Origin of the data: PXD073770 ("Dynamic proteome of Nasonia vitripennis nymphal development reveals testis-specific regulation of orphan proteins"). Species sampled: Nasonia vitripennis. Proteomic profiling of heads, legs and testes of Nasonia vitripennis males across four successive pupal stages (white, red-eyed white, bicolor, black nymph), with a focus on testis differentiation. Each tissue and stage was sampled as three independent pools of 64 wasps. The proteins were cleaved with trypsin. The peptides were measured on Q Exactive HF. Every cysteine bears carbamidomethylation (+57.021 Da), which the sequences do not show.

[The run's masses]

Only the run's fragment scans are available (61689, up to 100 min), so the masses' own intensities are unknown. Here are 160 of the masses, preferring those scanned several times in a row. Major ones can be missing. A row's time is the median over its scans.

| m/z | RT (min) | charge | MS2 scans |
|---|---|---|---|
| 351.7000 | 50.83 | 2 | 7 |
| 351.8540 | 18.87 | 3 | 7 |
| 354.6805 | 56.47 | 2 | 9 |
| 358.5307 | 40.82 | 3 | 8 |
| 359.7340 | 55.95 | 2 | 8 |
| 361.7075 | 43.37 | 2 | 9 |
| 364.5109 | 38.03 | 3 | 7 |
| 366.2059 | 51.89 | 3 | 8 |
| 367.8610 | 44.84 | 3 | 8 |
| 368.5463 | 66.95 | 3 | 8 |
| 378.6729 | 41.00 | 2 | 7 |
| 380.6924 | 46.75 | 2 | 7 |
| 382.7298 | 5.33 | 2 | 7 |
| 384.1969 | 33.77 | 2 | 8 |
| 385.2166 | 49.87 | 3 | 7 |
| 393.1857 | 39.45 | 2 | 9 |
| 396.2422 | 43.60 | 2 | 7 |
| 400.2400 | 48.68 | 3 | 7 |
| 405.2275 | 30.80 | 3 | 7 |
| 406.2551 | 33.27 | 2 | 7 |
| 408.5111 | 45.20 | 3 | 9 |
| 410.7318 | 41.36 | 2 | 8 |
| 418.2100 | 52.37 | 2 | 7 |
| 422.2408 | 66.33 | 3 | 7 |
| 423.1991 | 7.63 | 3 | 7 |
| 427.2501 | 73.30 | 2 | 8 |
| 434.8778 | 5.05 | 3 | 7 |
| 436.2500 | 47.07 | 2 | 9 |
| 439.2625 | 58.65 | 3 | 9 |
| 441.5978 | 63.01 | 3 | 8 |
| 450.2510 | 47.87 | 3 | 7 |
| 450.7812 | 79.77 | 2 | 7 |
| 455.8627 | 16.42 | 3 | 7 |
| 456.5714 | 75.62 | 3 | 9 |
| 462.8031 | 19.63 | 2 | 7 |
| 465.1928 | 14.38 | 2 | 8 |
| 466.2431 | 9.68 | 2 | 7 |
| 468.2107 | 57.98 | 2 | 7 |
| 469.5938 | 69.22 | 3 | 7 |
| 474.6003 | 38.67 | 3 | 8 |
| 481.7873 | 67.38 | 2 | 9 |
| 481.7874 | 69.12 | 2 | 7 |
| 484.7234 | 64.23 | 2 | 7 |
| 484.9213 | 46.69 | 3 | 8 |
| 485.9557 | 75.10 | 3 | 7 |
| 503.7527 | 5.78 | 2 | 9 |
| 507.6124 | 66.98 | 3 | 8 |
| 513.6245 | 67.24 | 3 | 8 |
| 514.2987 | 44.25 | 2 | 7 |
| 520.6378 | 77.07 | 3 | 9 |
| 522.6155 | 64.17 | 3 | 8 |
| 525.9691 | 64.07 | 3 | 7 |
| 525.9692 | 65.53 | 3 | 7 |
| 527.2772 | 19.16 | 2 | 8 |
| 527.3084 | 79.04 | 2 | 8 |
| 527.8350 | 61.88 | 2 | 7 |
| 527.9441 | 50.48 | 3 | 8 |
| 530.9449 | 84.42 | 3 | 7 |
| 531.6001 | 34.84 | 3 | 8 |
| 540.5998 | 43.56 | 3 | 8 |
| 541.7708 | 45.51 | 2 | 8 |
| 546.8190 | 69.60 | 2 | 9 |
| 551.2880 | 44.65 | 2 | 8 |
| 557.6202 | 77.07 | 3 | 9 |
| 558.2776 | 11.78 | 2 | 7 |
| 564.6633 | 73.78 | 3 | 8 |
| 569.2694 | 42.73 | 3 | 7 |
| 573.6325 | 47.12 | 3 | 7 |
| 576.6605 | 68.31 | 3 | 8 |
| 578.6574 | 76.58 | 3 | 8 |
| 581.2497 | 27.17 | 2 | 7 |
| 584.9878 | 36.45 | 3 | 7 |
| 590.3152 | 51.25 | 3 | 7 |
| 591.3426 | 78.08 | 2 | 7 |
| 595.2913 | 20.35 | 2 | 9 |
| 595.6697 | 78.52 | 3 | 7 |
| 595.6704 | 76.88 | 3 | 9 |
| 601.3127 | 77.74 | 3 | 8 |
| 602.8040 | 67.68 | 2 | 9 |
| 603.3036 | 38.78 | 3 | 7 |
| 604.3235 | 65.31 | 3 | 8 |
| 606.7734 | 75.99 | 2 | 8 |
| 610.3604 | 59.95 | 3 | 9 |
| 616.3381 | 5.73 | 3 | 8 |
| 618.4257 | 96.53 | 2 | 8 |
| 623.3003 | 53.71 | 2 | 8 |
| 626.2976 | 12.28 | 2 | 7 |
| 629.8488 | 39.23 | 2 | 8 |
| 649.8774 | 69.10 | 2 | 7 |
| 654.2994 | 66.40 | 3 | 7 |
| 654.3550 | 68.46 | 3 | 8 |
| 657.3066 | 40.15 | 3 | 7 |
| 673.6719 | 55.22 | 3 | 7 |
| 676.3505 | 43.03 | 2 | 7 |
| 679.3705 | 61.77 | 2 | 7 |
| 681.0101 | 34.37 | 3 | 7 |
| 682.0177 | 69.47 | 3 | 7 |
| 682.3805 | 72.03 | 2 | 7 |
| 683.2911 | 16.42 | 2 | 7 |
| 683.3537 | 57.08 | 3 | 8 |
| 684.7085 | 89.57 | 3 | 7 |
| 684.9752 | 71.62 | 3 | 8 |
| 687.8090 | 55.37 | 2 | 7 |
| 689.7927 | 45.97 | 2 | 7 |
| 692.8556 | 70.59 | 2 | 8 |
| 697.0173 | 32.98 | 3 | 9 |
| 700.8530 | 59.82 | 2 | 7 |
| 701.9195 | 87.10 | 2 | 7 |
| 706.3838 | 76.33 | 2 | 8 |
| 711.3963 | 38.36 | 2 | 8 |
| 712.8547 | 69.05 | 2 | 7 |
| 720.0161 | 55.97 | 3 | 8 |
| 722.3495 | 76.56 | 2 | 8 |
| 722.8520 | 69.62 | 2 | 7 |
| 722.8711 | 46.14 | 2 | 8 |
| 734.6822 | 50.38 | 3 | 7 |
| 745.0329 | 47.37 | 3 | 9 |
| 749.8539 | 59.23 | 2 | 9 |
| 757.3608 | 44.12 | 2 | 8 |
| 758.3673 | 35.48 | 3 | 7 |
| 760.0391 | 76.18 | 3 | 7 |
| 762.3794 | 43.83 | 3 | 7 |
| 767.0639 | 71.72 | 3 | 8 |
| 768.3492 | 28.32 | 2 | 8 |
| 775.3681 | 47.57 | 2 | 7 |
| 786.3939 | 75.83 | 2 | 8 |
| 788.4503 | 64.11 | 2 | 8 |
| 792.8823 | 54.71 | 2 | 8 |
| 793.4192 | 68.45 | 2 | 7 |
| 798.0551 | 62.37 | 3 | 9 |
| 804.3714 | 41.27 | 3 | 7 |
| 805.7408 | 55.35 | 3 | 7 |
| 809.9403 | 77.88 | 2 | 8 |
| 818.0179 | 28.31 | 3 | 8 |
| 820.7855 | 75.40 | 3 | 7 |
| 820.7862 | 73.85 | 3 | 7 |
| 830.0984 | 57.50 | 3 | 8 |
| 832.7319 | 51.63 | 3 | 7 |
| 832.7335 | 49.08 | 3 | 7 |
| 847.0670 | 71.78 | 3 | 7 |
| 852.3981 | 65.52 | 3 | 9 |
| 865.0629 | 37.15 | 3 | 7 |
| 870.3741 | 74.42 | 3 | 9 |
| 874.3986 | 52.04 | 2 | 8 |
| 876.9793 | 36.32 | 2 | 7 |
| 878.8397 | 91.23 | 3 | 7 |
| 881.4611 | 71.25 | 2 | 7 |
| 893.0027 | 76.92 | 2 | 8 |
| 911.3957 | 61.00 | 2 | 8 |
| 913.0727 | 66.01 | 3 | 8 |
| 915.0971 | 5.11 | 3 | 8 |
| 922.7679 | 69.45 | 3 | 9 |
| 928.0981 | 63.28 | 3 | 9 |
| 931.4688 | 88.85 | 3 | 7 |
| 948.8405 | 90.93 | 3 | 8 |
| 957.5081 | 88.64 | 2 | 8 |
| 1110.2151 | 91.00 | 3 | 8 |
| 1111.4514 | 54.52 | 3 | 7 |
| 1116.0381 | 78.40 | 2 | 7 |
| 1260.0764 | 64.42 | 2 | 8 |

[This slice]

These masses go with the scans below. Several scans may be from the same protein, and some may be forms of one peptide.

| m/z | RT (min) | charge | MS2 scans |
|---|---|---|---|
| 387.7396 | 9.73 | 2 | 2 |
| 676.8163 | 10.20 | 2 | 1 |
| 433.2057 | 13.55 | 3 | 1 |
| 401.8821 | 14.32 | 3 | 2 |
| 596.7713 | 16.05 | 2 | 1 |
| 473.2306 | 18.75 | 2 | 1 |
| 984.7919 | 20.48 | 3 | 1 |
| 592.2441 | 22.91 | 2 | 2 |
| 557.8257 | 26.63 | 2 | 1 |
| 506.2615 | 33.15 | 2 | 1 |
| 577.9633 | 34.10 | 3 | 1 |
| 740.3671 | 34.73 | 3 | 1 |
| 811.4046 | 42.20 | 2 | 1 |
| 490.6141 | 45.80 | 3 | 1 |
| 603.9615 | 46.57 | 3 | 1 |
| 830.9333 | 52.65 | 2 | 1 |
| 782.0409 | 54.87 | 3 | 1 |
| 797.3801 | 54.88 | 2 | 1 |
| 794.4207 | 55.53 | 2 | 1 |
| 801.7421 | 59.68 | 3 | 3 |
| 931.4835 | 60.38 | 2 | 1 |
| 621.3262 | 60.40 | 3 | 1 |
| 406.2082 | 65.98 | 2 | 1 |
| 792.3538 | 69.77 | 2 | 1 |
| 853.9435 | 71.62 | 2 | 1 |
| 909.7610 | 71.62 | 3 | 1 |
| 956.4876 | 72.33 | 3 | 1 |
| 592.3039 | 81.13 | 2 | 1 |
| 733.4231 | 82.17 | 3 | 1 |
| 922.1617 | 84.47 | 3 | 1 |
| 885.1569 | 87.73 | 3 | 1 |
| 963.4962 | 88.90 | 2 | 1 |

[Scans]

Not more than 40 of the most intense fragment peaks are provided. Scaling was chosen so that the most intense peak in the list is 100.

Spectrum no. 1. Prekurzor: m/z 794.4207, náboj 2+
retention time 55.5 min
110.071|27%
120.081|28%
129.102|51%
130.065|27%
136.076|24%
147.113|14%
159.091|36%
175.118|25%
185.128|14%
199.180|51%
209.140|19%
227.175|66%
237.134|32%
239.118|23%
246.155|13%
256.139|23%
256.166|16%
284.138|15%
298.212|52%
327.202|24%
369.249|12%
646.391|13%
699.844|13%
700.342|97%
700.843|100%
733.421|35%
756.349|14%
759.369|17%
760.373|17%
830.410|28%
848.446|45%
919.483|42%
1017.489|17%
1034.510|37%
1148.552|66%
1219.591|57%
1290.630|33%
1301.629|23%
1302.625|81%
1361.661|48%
Assignments: 175.12 is y1; 185.13 is int(LA); 199.18 is a2; 227.18 is b2; 246.16 is y2; 256.17 is int(LAA); 298.21 is b3; 327.20 is int(LAAA); 369.25 is b4; 646.39 is y6; 733.42 is y7; 848.45 is y8; 919.48 is y9; 1017.49 is y10-NH3; 1034.51 is y10; 1148.55 is y11; 1219.59 is y12; 1290.63 is y13; 1361.66 is y14
Likeliest peptide: ILAAANDADSSSLLAR
Certainty: 0.99

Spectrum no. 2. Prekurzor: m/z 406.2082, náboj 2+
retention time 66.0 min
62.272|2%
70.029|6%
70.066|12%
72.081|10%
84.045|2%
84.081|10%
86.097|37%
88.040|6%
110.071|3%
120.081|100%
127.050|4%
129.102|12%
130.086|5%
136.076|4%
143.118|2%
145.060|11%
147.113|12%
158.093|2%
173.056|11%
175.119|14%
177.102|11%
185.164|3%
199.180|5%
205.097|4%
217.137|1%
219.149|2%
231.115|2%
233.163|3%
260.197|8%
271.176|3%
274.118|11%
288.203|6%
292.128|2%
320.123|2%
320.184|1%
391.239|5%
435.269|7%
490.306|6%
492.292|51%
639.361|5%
Assignments: 86.10 is imm(L/I); 88.04 is a1; 120.08 is imm(F); 145.06 is a2; 158.09 is y1-NH3; 173.06 is b2; 175.12 is y1; 177.10 is int(GF-CO); 205.10 is int(GF); 271.18 is y2-NH3; 288.20 is y2; 292.13 is a3; 320.12 is b3; 320.18 is y5^2; 435.27 is y3; 492.29 is y4; 639.36 is y5
Likeliest peptide: DGFGFIR
Certainty: 0.99

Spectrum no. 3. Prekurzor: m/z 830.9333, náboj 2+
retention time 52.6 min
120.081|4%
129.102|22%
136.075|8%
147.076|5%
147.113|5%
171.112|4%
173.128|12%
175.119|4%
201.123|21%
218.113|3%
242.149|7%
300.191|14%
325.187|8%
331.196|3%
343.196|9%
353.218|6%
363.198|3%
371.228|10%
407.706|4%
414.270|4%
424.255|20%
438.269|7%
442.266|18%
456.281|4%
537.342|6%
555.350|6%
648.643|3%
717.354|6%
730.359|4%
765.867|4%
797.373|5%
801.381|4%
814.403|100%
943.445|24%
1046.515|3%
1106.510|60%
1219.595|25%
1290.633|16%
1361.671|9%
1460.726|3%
Assignments: 136.08 is imm(Y); 171.11 is int(VA); 173.13 is a2; 175.12 is y1; 201.12 is b2; 242.15 is int(VAA); 300.19 is b3; 353.22 is b4-H2O; 363.20 is y3; 371.23 is b4; 407.71 is y7^2; 414.27 is a5; 424.26 is b5-H2O; 442.27 is b5; 537.34 is b6-H2O; 555.35 is b6; 717.35 is y6; 797.37 is y7-NH3; 814.40 is y7; 943.45 is y8; 1106.51 is y9; 1219.60 is y10; 1290.63 is y11; 1361.67 is y12; 1460.73 is y13
Likeliest peptide: TVVAAIYEPPQESTR
Certainty: 0.99

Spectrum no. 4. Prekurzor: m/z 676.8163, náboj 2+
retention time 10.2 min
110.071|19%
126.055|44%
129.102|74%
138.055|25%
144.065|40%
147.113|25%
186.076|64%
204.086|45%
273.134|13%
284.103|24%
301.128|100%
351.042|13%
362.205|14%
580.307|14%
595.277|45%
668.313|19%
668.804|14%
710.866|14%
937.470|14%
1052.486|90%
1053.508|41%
Assignments: 110.07 is imm(H); 129.10 is y1-H2O; 147.11 is y1; 273.13 is a2; 301.13 is b2; 362.21 is y3; 580.31 is y5; 595.28 is y10^2; 937.47 is y8; 1052.49 is y9
Likeliest peptide: YHDNKDFASQK
Certainty: 0.99

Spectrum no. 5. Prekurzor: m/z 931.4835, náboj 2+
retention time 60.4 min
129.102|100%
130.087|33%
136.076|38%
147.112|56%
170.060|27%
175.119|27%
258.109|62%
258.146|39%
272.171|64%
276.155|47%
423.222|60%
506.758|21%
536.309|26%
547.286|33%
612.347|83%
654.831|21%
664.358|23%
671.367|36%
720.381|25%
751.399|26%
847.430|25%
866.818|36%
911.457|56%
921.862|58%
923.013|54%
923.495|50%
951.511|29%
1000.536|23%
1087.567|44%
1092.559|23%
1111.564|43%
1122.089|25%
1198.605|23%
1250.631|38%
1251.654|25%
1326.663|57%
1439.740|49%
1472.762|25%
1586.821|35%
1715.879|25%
Assignments: 129.10 is y1-H2O; 130.09 is y1-NH3; 147.11 is y1; 258.15 is y2-H2O; 276.16 is y2; 423.22 is y3; 506.76 is b9^2; 536.31 is y4; 547.29 is b10-H2O^2; 612.35 is b5; 654.83 is b12-H2O^2; 664.36 is y5; 720.38 is b13^2; 751.40 is y6; 911.46 is b8; 951.51 is y8; 1111.56 is b10; 1198.61 is b11; 1250.63 is y11; 1326.66 is b12; 1439.74 is b13; 1586.82 is b14; 1715.88 is b15
Likeliest peptide: RVEVQPSDTVSQLFEK
Certainty: 0.99

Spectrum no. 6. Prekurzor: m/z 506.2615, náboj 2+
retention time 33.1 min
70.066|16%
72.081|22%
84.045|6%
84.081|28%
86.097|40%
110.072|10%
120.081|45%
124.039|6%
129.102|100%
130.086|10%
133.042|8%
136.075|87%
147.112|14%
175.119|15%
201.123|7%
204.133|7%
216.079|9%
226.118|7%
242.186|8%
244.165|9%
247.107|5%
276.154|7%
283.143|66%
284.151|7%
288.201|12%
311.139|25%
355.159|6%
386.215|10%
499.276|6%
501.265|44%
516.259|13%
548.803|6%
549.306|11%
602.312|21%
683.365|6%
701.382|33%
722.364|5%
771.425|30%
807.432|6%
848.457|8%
Assignments: 70.07 is imm(P); 72.08 is imm(V); 84.05 is imm(E-H2O); 84.08 is imm(K-NH3); 120.08 is imm(F); 129.10 is y1-H2O; 130.09 is y1-NH3; 136.08 is imm(Y); 147.11 is y1; 201.12 is int(VT); 226.12 is int(PQ); 276.15 is y2; 283.14 is a2; 311.14 is b2; 355.16 is int(PQE); 501.27 is y4; 602.31 is y5; 683.37 is y6-H2O; 701.38 is y6; 848.46 is y7
Likeliest peptide: YFVTPQEK
Certainty: 0.99

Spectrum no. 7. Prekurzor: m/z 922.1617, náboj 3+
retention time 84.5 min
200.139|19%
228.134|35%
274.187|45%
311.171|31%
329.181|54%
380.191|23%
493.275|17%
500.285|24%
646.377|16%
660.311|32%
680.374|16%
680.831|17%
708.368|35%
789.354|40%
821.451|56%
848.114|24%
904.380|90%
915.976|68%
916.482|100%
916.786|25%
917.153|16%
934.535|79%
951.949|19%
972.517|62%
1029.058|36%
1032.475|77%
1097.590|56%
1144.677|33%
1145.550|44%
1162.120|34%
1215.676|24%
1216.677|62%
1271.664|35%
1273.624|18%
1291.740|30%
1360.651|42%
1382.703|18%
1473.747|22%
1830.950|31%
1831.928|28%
Assignments: 200.14 is a2; 228.13 is b2; 274.19 is y2; 311.17 is b3-H2O; 329.18 is b3; 380.19 is int(IEH); 493.28 is int(IEHL); 500.29 is y4; 646.38 is b11^2; 660.31 is y5; 680.37 is a6; 680.83 is y11^2; 708.37 is b6; 789.35 is y6; 821.45 is b7; 904.38 is y7; 915.98 is y15^2; 916.48 is p-NH3^3; 934.54 is b8; 972.52 is y16^2; 1029.06 is y17^2; 1032.48 is y8; 1097.59 is y18^2; 1144.68 is b10; 1145.55 is y9; 1162.12 is y19^2; 1273.62 is y10; 1291.74 is b11; 1360.65 is y11; 1473.75 is y12; 1830.95 is y15
Likeliest peptide: INTIEHLLPLFLSQLKDECPEVR
Certainty: 0.99

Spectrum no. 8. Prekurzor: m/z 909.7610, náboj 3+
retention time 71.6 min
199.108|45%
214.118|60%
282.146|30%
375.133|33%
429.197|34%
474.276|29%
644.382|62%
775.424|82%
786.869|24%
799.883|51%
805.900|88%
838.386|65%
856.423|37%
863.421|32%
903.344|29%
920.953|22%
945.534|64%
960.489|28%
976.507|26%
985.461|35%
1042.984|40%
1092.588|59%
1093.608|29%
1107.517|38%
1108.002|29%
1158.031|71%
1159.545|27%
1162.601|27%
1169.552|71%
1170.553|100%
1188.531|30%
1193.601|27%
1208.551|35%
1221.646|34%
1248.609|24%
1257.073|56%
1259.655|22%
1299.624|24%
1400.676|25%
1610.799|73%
Assignments: 199.11 is int(PT); 214.12 is b2; 429.20 is int(PTTE); 474.28 is y4; 644.38 is y6; 775.42 is y7; 805.90 is y14^2; 838.39 is y22^3; 856.42 is y15^2; 920.95 is y16^2; 945.53 is y9; 985.46 is y17^2; 1042.98 is y18^2; 1092.59 is y10; 1107.52 is y19^2; 1158.03 is y20^2; 1208.55 is y21^2; 1221.65 is y11; 1257.07 is y22^2; 1610.80 is y14
Likeliest peptide: VNPTTEDEETPEYEFGIMGLGNKR with an M+1 precursor
Certainty: 0.99

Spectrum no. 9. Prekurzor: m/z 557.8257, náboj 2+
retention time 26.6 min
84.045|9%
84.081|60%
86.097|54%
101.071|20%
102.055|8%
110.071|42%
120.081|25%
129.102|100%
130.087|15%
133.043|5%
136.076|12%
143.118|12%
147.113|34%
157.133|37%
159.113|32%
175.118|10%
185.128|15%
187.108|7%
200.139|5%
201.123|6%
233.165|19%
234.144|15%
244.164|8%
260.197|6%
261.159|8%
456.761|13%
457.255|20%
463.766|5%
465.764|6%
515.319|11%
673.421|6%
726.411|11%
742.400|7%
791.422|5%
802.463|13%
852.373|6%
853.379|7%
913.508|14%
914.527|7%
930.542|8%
Assignments: 84.05 is imm(E-H2O); 84.08 is imm(K-NH3); 86.10 is imm(L/I); 101.07 is imm(Q); 102.06 is imm(E); 129.10 is y1-H2O; 130.09 is y1-NH3; 147.11 is y1; 157.13 is a2; 185.13 is b2; 260.20 is y2; 456.76 is y8-H2O^2; 457.26 is y8-NH3^2; 465.76 is y8^2; 673.42 is y6; 802.46 is y7; 913.51 is y8-NH3
Likeliest peptide: ALQEADKVLK
Certainty: 0.99

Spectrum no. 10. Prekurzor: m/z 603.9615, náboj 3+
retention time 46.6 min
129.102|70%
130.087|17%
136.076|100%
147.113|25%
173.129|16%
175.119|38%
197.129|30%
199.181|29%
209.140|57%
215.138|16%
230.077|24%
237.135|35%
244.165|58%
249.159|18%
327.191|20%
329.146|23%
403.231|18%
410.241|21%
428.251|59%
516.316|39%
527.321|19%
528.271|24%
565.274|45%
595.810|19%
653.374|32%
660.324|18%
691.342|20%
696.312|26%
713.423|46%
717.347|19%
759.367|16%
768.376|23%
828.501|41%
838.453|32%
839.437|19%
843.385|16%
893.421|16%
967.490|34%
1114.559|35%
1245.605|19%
Assignments: 175.12 is y1; 209.14 is a2; 237.14 is b2; 327.19 is y5^2; 329.15 is int(VDN); 403.23 is y3; 516.32 is y4; 565.27 is b5; 653.37 is y5; 696.31 is b6; 838.45 is y7; 843.39 is b7; 967.49 is y8; 1114.56 is y9; 1245.61 is y10
Likeliest peptide: HVDNVMFENAHLVER
Certainty: 0.99

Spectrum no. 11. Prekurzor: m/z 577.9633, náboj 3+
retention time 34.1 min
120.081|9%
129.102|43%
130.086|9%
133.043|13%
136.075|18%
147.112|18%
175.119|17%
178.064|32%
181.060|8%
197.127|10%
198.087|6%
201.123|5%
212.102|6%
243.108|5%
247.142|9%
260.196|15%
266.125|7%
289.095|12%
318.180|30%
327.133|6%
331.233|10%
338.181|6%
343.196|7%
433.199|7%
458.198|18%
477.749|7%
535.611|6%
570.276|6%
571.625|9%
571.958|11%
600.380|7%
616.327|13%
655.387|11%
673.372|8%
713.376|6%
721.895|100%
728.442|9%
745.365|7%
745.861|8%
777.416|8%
Assignments: 133.04 is a1; 136.08 is imm(Y); 175.12 is y1; 289.10 is b2; 338.18 is y2; 571.63 is p-H2O^3; 571.96 is p-NH3^3; 673.37 is y11^2; 713.38 is y12-NH3^2; 721.90 is y12^2; 777.42 is y13-NH3^2
Likeliest peptide: CQPNAITLNRQPYR with an M+1 precursor
Certainty: 0.75
Close rivals: anything else, probability 0.25

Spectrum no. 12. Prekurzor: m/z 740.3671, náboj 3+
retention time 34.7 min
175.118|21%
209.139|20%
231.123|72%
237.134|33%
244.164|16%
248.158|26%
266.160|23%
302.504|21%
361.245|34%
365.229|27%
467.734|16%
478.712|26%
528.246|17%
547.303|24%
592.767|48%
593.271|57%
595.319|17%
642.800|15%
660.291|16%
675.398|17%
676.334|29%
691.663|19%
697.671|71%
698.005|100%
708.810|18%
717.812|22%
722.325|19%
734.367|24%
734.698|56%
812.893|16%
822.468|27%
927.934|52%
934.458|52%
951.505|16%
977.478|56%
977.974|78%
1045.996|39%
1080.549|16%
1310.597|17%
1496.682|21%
Assignments: 467.73 is y8^2; 478.71 is b8^2; 528.25 is b9^2; 592.77 is b10^2; 593.27 is b10^2 isotope; 934.46 is y8
Likeliest peptide: YRAPDHSEVEVPFGDKDQK with an M+2 precursor
Certainty: 0.60
Close rivals: anything else, probability 0.40

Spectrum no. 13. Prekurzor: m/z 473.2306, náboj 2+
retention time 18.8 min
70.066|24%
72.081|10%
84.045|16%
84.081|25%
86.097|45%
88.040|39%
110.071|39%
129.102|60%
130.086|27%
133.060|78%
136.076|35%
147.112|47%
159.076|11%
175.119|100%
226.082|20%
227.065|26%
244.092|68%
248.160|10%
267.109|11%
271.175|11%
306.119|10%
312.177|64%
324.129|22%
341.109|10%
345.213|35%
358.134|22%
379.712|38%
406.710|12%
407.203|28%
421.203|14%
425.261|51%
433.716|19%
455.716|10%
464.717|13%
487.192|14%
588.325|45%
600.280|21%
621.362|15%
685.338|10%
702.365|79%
Assignments: 84.05 is imm(Q-NH3); 86.10 is imm(L/I); 88.04 is a1; 110.07 is imm(H); 136.08 is imm(Y); 175.12 is y1; 226.08 is b2-H2O; 227.07 is b2-NH3; 244.09 is b2; 312.18 is y2; 341.11 is b3-NH3; 358.13 is b3; 407.20 is y6-NH3^2; 425.26 is y3; 464.72 is p-NH3^2; 588.33 is y4; 685.34 is y5-NH3; 702.37 is y5
Likeliest peptide: DQNYLHR
Certainty: 0.99

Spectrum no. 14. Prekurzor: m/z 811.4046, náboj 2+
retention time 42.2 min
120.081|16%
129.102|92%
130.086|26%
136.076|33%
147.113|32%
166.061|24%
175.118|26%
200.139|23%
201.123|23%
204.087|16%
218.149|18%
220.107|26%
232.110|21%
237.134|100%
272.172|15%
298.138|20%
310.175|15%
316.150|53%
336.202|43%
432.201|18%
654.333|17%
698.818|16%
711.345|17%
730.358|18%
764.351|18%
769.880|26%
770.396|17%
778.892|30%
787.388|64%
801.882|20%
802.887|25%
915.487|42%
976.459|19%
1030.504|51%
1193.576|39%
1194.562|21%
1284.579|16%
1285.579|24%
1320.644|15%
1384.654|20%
Assignments: 136.08 is imm(Y); 175.12 is y1; 201.12 is b2; 272.17 is y2; 298.14 is b3-H2O; 316.15 is b3; 432.20 is y3; 711.35 is y12^2; 730.36 is y6; 787.39 is y7; 802.89 is p-NH3^2; 915.49 is y8; 1030.50 is y9; 1193.58 is y10
Likeliest peptide: LSDLYDKGNALCPR
Certainty: 0.99

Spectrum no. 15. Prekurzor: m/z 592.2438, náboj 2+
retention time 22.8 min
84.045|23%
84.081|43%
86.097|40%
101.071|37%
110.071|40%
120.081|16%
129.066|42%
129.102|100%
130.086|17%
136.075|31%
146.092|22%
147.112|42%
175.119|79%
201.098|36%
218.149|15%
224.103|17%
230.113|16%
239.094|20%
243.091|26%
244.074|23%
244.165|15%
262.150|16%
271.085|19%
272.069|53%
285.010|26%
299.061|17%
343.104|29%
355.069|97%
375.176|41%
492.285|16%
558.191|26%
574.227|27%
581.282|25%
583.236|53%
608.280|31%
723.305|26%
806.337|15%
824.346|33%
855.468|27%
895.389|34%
Assignments: 84.05 is imm(Q-NH3); 101.07 is a1; 175.12 is y1; 271.09 is b2-H2O; 272.07 is b2-NH3; 343.10 is b3-NH3; 375.18 is y2-H2O; 583.24 is p-H2O^2; 608.28 is y4; 723.31 is y5; 806.34 is y6-H2O; 824.35 is y6; 895.39 is y7
Likeliest peptide: QCATDQSW[Dioxidation]R
Certainty: 0.85
Close rivals: anything else, probability 0.15

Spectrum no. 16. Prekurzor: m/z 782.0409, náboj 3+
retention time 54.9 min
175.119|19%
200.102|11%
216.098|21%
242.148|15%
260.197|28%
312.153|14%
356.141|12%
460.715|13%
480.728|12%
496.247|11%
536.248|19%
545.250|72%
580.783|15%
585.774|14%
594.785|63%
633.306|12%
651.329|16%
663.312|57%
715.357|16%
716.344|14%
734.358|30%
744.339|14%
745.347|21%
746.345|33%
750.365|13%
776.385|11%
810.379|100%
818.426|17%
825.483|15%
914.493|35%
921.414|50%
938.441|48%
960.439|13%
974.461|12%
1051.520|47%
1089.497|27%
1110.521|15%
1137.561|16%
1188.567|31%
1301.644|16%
Assignments: -
Likeliest peptide: no reliable match

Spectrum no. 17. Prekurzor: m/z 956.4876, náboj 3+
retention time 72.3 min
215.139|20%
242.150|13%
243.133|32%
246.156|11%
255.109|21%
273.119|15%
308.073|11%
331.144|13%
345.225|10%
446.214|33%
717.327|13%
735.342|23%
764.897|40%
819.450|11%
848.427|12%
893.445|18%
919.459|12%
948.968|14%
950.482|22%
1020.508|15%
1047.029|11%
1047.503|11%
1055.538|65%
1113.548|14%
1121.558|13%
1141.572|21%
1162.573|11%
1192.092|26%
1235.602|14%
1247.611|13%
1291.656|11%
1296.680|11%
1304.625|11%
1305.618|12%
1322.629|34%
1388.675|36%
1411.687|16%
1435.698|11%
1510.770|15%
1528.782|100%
Assignments: 215.14 is a2; 243.13 is b2; 345.23 is y3; 893.45 is y16^2; 948.97 is y17-NH3^2; 950.48 is p-NH3^3; 1047.03 is y19-NH3^2; 1055.54 is y19^2; 1141.57 is y21^2; 1192.09 is y22^2; 1247.61 is y23-NH3^2; 1296.68 is y12; 1411.69 is y13; 1510.77 is y14
Likeliest peptide: ELLQTGDPVQFQVDSDNHATNIVAVR with an M+1 precursor
Certainty: 0.90

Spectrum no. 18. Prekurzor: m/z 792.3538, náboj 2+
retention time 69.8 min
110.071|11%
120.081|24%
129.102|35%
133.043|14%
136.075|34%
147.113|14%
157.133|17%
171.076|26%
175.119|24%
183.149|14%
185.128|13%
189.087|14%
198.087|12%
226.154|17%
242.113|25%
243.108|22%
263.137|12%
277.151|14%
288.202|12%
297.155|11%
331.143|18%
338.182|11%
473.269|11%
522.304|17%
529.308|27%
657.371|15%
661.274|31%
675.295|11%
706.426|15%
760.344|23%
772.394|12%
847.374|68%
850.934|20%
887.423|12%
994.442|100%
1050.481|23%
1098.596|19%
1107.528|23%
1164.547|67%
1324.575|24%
Assignments: 120.08 is imm(F); 133.04 is imm(C(cam)); 136.08 is imm(Y); 171.08 is b2-H2O; 175.12 is y1; 189.09 is b2; 242.11 is b3-H2O; 331.14 is int(CGL); 338.18 is y2; 661.27 is y4; 760.34 is y5; 847.37 is y6; 994.44 is y7; 1107.53 is y8; 1164.55 is y9; 1324.58 is y10
Likeliest peptide: TSACGLFSVCYYR
Certainty: 0.99

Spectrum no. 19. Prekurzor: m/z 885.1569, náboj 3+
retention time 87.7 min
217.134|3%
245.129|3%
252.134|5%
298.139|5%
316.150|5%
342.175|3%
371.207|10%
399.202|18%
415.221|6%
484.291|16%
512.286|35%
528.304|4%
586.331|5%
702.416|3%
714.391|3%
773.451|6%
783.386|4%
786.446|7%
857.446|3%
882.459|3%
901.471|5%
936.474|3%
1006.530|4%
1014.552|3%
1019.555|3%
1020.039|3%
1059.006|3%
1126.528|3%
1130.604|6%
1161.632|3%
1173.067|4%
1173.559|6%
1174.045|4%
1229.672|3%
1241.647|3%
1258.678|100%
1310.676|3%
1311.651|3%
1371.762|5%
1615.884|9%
Assignments: 298.14 is b3-H2O; 316.15 is b3; 415.22 is b4; 528.30 is b5; 702.42 is y6; 773.45 is y7; 1006.53 is y18^2; 1130.60 is y10; 1229.67 is y11; 1310.68 is b12
Likeliest peptide: DSIVLLPDEKEALVDELAQSLNLK with an M+1 precursor
Certainty: 0.90

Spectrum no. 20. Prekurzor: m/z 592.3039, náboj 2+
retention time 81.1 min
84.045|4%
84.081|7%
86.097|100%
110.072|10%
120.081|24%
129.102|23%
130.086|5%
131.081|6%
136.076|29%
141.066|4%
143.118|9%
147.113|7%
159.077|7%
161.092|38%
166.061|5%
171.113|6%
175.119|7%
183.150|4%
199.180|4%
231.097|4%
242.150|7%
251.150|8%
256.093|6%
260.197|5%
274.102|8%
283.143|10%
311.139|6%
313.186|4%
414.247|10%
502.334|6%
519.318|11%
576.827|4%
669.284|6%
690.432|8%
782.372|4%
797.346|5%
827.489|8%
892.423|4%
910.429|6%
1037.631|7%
Assignments: 84.05 is imm(E-H2O); 86.10 is imm(L/I); 120.08 is imm(F); 131.08 is int(AS-CO); 136.08 is imm(Y); 141.07 is int(AS-H2O); 143.12 is int(GI-CO); 159.08 is int(AS); 161.09 is y2; 171.11 is int(GI); 242.15 is int(IAG); 283.14 is a2; 311.14 is b2; 313.19 is y4-H2O; 669.28 is b6; 782.37 is b7; 892.42 is b9-H2O; 910.43 is b9
Likeliest peptide: YFASEAIAGIAA
Certainty: 0.90

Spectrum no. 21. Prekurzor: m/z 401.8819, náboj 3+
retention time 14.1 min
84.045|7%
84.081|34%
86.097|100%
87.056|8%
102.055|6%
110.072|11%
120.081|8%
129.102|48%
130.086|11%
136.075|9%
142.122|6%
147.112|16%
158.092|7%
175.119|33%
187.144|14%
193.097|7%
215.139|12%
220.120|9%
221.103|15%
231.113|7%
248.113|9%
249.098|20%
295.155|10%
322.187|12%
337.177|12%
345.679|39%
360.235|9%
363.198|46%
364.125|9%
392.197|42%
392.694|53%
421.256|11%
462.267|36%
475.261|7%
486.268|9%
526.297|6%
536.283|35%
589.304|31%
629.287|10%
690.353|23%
Assignments: 84.05 is imm(E-H2O); 84.08 is imm(K-NH3); 86.10 is imm(L/I); 87.06 is a1; 102.06 is imm(E); 158.09 is y1-NH3; 175.12 is y1; 363.20 is y3; 462.27 is y4; 536.28 is y9-H2O^2; 629.29 is b5
Likeliest peptide: NQKEEIVSTR
Certainty: 0.90

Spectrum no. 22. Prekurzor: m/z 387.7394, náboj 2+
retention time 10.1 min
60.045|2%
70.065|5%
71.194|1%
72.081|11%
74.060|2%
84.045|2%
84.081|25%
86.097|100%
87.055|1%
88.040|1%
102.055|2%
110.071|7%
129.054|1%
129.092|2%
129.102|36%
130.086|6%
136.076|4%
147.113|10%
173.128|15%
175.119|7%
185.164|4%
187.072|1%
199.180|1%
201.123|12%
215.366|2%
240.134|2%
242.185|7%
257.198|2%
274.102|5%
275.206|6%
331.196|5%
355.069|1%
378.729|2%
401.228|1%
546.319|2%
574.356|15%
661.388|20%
Assignments: 60.05 is imm(S); 84.05 is imm(E-H2O); 84.08 is imm(K-NH3); 86.10 is imm(L/I); 102.06 is imm(E); 129.10 is y1-H2O; 130.09 is y1-NH3; 147.11 is y1; 173.13 is a2; 187.07 is int(GE); 201.12 is b2; 240.13 is b3-H2O; 242.19 is int(LK); 257.20 is y2-H2O; 274.10 is int(SGE); 275.21 is y2; 331.20 is y6^2; 574.36 is y5; 661.39 is y6
Likeliest peptide: LSGELKK
Certainty: 0.60
Close rivals: anything else, probability 0.40

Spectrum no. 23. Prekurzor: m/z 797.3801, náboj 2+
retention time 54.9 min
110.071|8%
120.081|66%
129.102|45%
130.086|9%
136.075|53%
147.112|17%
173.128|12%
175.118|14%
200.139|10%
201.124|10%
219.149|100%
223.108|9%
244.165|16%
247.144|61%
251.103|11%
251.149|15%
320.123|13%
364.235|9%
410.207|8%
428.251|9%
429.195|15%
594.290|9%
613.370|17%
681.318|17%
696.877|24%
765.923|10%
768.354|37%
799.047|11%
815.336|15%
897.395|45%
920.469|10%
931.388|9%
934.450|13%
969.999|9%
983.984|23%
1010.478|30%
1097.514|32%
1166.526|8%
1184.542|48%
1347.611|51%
Assignments: 120.08 is imm(F); 129.10 is y1-H2O; 130.09 is y1-NH3; 136.08 is imm(Y); 147.11 is y1; 173.13 is int(SL-CO); 201.12 is int(SL); 219.15 is a2; 223.11 is int(YS-CO); 247.14 is b2; 251.10 is int(YS); 410.21 is b3; 594.29 is y5; 681.32 is y6; 768.35 is y7; 897.40 is y8; 1010.48 is y9; 1097.51 is y10; 1166.53 is y11-H2O; 1184.54 is y11; 1347.61 is y12
Likeliest peptide: FVYSSLESSCSSLK
Certainty: 0.99

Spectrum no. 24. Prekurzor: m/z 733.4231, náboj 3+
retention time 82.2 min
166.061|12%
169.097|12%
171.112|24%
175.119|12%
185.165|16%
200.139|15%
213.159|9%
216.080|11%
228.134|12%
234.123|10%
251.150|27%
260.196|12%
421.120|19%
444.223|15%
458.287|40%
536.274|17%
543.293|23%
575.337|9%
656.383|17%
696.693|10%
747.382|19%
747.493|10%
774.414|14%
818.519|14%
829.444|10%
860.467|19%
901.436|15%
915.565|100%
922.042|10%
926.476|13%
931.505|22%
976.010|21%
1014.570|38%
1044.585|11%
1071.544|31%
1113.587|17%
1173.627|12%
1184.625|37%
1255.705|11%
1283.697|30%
Assignments: 169.10 is int(PA); 171.11 is b2; 185.17 is int(LV-CO); 200.14 is a3; 213.16 is int(LV); 228.13 is b3; 260.20 is y2; 444.22 is int(PAFQ); 458.29 is y8^2; 536.27 is b10^2; 543.29 is int(PAFQV); 818.52 is y7; 915.57 is y8; 922.04 is y16^2; 1014.57 is y18^2; 1071.54 is b10; 1184.63 is b11; 1255.71 is a12; 1283.70 is b12
Likeliest peptide: AVGQEITRTDLVPAFQVLLK
Certainty: 0.90

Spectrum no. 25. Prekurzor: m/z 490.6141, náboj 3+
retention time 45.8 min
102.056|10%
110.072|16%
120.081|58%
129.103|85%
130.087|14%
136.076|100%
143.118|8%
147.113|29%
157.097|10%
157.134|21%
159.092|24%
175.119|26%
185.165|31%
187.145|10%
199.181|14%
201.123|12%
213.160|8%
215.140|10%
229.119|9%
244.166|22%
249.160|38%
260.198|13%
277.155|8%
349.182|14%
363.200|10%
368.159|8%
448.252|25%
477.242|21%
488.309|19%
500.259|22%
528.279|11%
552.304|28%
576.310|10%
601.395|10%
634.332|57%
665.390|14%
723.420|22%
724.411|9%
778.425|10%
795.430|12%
Assignments: 129.10 is a2; 157.10 is b2; 159.09 is imm(W); 175.12 is y1; 349.18 is y3; 448.25 is y4; 634.33 is y5; 723.42 is b7
Likeliest peptide: GVIKPNNIWVSSR
Certainty: 0.99

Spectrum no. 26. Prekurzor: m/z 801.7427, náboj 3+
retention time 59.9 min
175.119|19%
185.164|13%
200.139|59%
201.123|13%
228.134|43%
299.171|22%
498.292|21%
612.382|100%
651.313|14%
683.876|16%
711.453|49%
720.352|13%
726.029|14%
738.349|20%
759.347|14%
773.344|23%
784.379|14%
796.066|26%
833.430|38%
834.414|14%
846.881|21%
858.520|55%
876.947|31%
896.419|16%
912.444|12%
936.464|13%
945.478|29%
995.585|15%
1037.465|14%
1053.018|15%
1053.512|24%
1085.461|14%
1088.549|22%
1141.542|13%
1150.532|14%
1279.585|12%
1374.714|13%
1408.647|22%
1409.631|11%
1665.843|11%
Assignments: 175.12 is y1; 200.14 is a2; 228.13 is b2; 299.17 is b3; 498.29 is y8^2; 612.38 is y5; 651.31 is b6; 683.88 is y11^2; 711.45 is y6; 720.35 is b7-H2O; 726.03 is y19^3; 738.35 is b7; 773.34 is b14^2; 796.07 is p-NH3^3; 833.43 is y14^2; 846.88 is b15^2; 858.52 is y7; 876.95 is y15^2; 896.42 is b16^2; 936.46 is y16-H2O^2; 945.48 is y16^2; 995.59 is y8; 1037.47 is b10; 1053.02 is y18^2; 1053.51 is y18^2 isotope; 1088.55 is y19^2; 1150.53 is b11; 1279.59 is b12; 1408.65 is b13; 1665.84 is y14
Likeliest peptide: NIASQHSPSDLEEHFVPLVQR
Certainty: 0.99

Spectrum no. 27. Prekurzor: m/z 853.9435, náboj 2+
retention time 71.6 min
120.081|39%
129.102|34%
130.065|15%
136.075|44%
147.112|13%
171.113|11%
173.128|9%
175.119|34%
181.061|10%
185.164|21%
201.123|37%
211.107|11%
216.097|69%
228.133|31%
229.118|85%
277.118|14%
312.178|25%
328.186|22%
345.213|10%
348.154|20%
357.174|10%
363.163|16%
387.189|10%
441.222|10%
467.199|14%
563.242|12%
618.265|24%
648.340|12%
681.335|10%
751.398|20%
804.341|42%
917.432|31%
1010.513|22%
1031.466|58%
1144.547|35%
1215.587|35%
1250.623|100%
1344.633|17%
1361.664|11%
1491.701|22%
Assignments: 120.08 is imm(F); 129.10 is y1-H2O; 147.11 is y1; 201.12 is a2; 211.11 is b2-H2O; 229.12 is b2; 328.19 is b3; 357.17 is int(EVQ); 681.34 is y12-NH3^2; 751.40 is y6; 1250.62 is y11; 1361.66 is y12-NH3
Likeliest peptide: VEVQPSDTVSQLFEK with an M+1 precursor
Certainty: 0.80
Close rivals: anything else, probability 0.20

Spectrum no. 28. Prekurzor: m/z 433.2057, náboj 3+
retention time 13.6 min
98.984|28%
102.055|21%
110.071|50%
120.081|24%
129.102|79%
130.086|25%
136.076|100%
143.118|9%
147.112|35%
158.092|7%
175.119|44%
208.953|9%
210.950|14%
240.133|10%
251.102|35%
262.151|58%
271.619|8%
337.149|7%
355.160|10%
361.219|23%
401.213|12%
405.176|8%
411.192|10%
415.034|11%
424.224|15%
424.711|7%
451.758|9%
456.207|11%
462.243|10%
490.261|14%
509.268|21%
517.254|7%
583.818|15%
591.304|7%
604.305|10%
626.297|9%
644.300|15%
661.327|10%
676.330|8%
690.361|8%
Assignments: 102.06 is a1; 136.08 is imm(Y); 158.09 is y1-NH3; 175.12 is y1; 240.13 is b2-H2O; 262.15 is y2; 355.16 is b3-H2O; 361.22 is y3; 456.21 is b4-H2O; 490.26 is y4; 604.31 is y5; 644.30 is y6-NH3; 661.33 is y6
Likeliest peptide: EKDTYGNEVSR
Certainty: 0.99

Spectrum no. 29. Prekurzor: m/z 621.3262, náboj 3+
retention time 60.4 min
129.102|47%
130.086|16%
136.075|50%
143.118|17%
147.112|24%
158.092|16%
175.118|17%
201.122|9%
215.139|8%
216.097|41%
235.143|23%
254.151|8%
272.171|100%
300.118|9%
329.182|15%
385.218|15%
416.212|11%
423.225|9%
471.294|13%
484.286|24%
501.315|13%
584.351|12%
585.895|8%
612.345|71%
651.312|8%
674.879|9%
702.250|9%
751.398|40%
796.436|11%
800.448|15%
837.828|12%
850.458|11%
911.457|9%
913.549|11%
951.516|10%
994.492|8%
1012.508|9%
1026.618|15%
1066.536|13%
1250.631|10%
Same neutral mass as scan 5, in a different charge state and at about the same time. The peaks in common include that scan's b5, b8, y1, y3, y6, y8 and y11.
Assignments: 129.10 is y1-H2O; 130.09 is y1-NH3; 147.11 is y1; 300.12 is int(PSD); 329.18 is int(SQL); 385.22 is b3; 416.21 is int(TVSQ); 423.23 is y3; 484.29 is b4; 584.35 is a5; 612.35 is b5; 751.40 is y6; 796.44 is b7; 850.46 is y7; 911.46 is b8; 951.52 is y8; 994.49 is b9-H2O; 1012.51 is b9; 1066.54 is y9; 1250.63 is y11
Likeliest peptide: RVEVQPSDTVSQLFEK
Certainty: 0.99

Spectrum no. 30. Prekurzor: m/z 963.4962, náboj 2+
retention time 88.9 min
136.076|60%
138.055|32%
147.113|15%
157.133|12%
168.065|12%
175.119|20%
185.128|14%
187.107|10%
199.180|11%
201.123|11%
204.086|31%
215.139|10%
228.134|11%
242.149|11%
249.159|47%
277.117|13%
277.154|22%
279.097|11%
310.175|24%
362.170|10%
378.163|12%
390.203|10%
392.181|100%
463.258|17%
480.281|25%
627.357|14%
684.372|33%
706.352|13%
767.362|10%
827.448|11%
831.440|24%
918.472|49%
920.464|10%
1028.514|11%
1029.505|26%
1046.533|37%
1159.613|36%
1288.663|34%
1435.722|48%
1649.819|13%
Assignments: 136.08 is imm(Y); 147.11 is y1; 242.15 is int(LQ); 249.16 is a2; 277.12 is int(FE); 277.15 is b2; 279.10 is int(YD); 310.18 is y2; 362.17 is int(DVF); 378.16 is int(YDV); 390.20 is int(FEL); 392.18 is b3; 463.26 is y4-NH3; 480.28 is y4; 627.36 is y5; 684.37 is y6; 767.36 is b6; 831.44 is y7; 918.47 is y8; 1028.51 is y9-H2O; 1029.51 is y9-NH3; 1046.53 is y9; 1159.61 is y10; 1288.66 is y11; 1435.72 is y12; 1649.82 is y14
Likeliest peptide: IYDVFELQSFGFGLYK
Certainty: 0.90

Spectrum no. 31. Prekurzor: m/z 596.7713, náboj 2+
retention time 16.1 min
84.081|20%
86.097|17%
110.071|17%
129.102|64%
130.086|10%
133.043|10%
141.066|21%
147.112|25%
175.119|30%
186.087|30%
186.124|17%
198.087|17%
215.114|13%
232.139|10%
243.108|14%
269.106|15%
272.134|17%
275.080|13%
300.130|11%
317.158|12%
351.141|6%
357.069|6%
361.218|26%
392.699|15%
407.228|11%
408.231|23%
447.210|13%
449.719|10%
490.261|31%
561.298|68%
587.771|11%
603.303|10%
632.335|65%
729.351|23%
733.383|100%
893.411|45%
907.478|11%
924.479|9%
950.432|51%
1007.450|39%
Assignments: 133.04 is imm(C(cam)); 175.12 is y1; 186.09 is b3; 215.11 is a4; 243.11 is b4; 272.13 is a5; 275.08 is int(GGC); 300.13 is b5; 361.22 is y3; 447.21 is y8^2; 490.26 is y4; 561.30 is y5; 587.77 is p-H2O^2; 632.34 is y6; 733.38 is y7; 893.41 is y8; 950.43 is y9; 1007.45 is y10
Likeliest peptide: GGAGGCTAAESVR
Certainty: 0.99

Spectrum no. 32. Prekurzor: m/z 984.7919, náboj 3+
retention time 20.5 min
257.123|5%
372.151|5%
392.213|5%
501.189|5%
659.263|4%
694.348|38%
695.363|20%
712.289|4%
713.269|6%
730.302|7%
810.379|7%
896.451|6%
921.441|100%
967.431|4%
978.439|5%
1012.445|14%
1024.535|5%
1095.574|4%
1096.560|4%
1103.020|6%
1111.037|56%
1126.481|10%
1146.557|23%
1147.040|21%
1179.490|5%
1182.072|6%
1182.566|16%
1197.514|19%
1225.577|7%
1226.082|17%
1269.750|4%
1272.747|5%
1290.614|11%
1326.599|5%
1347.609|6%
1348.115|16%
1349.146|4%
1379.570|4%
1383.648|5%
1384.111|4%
Assignments: -
Likeliest peptide: no reliable match
Part of the spectrum fits: NAADESAAPAANKDEVAKANSDSTTEASSK (3+, m/z 984.12): 257.12 is b3; 372.15 is b4; 392.21 is y4; 659.26 is b7; 730.30 is b8; 810.38 is y8; 1012.45 is y10; 1126.48 is y11; 1326.60 is b14

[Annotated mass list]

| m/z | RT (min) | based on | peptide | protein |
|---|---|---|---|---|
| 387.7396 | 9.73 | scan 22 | LSGELKK (uncertain) | N-terminal acetyltransferase B complex subunit MDM20 homolog (A0A7M7LJT1), if the peptide is right |
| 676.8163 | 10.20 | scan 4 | YHDNKDFASQK | CUB domain-containing protein (A0A7M7GH85) |
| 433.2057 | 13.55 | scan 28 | EKDTYGNEVSR | Nuclear protein localization protein 4 homolog (A0A7M7TDU7) |
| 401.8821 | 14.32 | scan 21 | NQKEEIVSTR | Nuclear protein localization protein 4 homolog (A0A7M7TDU7) |
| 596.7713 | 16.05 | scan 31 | GGAGGCTAAESVR | Cold shock domain-containing protein E1 (A0A7M7QS03) |
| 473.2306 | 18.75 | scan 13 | DQNYLHR | Protein phosphatase PP2A regulatory subunit A (A0A7M7G1J9) |
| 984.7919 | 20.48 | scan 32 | not assigned | - |
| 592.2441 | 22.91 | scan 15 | QCATDQSW[Dioxidation]R | Protein phosphatase PP2A regulatory subunit A (A0A7M7G1J9) |
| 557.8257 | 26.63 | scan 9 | ALQEADKVLK | N-terminal acetyltransferase B complex subunit MDM20 homolog (A0A7M7LJT1) |
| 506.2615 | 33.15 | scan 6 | YFVTPQEK | CUB domain-containing protein (A0A7M7GH85) |
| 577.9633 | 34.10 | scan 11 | CQPNAITLNRQPYR with an M+1 precursor (uncertain) | Nuclear protein localization protein 4 homolog (A0A7M7TDU7), if the peptide is right |
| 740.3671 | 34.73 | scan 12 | YRAPDHSEVEVPFGDKDQK with an M+2 precursor (uncertain) | Cold shock domain-containing protein E1 (A0A7M7QS03), if the peptide is right |
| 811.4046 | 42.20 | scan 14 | LSDLYDKGNALCPR | N-terminal acetyltransferase B complex subunit MDM20 homolog (A0A7M7LJT1) |
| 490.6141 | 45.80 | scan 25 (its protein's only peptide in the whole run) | GVIKPNNIWVSSR | Pyrroline-5-carboxylate reductase (A0A7M7TCD7) (rests on one peptide) |
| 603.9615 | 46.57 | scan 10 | HVDNVMFENAHLVER | Nuclear protein localization protein 4 homolog (A0A7M7TDU7) |
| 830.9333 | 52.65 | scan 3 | TVVAAIYEPPQESTR | Nuclear protein localization protein 4 homolog (A0A7M7TDU7) |
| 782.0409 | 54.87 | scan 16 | not assigned | - |
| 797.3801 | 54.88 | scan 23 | FVYSSLESSCSSLK | N-terminal acetyltransferase B complex subunit MDM20 homolog (A0A7M7LJT1) |
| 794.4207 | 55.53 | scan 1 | ILAAANDADSSSLLAR | N-terminal acetyltransferase B complex subunit MDM20 homolog (A0A7M7LJT1) |
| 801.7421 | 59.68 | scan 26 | NIASQHSPSDLEEHFVPLVQR | Protein phosphatase PP2A regulatory subunit A (A0A7M7G1J9) |
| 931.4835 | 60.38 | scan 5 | RVEVQPSDTVSQLFEK | Nuclear protein localization protein 4 homolog (A0A7M7TDU7) |
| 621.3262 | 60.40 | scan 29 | RVEVQPSDTVSQLFEK | Nuclear protein localization protein 4 homolog (A0A7M7TDU7) |
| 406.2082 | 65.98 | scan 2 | DGFGFIR | Cold shock domain-containing protein E1 (A0A7M7QS03) |
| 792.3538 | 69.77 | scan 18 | TSACGLFSVCYYR | Protein phosphatase PP2A regulatory subunit A (A0A7M7G1J9) |
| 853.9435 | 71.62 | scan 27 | VEVQPSDTVSQLFEK with an M+1 precursor (uncertain) | Nuclear protein localization protein 4 homolog (A0A7M7TDU7), if the peptide is right |
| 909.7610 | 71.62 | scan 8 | VNPTTEDEETPEYEFGIMGLGNKR with an M+1 precursor | Cold shock domain-containing protein E1 (A0A7M7QS03) |
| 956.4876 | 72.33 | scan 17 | ELLQTGDPVQFQVDSDNHATNIVAVR with an M+1 precursor | Cold shock domain-containing protein E1 (A0A7M7QS03) |
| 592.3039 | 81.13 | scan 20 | YFASEAIAGIAA | Protein phosphatase PP2A regulatory subunit A (A0A7M7G1J9) |
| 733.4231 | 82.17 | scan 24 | AVGQEITRTDLVPAFQVLLK | Protein phosphatase PP2A regulatory subunit A (A0A7M7G1J9) |
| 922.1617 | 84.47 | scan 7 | INTIEHLLPLFLSQLKDECPEVR | Protein phosphatase PP2A regulatory subunit A (A0A7M7G1J9) |
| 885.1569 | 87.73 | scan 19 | DSIVLLPDEKEALVDELAQSLNLK with an M+1 precursor | Nuclear protein localization protein 4 homolog (A0A7M7TDU7) |
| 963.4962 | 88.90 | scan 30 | IYDVFELQSFGFGLYK | Nuclear protein localization protein 4 homolog (A0A7M7TDU7) |

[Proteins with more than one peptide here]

- Scans 1, 9, 14 and 23: 4 peptides of N-terminal acetyltransferase B complex subunit MDM20 homolog (A0A7M7LJT1). These scans cover residues 33-42, 414-427, 670-685 and 879-892 of its 907 residues. Scan 22 may belong here too.
- Scans 2, 8, 17 and 31: 4 peptides of Cold shock domain-containing protein E1 (100123206, A0A7M7QS03). These scans cover residues 450-456, 668-680 and 721-770 of its 893 residues. Scan 12 may belong here too.
- Scans 3, 5, 10, 19, 21, 28, 29 and 30: 7 peptides of Nuclear protein localization protein 4 homolog (A0A7M7TDU7). These scans cover residues 19-50, 53-62, 246-260, 292-330 and 452-462 of its 652 residues. Scans 11 and 27 may belong here too.
- Scans 4 and 6: 2 peptides of CUB domain-containing protein (100678213, A0A7M7GH85). These scans cover residues 131-138 and 158-168 of its 188 residues.
- Scans 7, 13, 15, 18, 20, 24 and 26: 7 peptides of Protein phosphatase PP2A regulatory subunit A (100117468, A0A7M7G1J9). These scans cover residues 116-136, 147-159, 252-260, 275-294, 361-383, 494-500 and 579-590 of its 590 residues.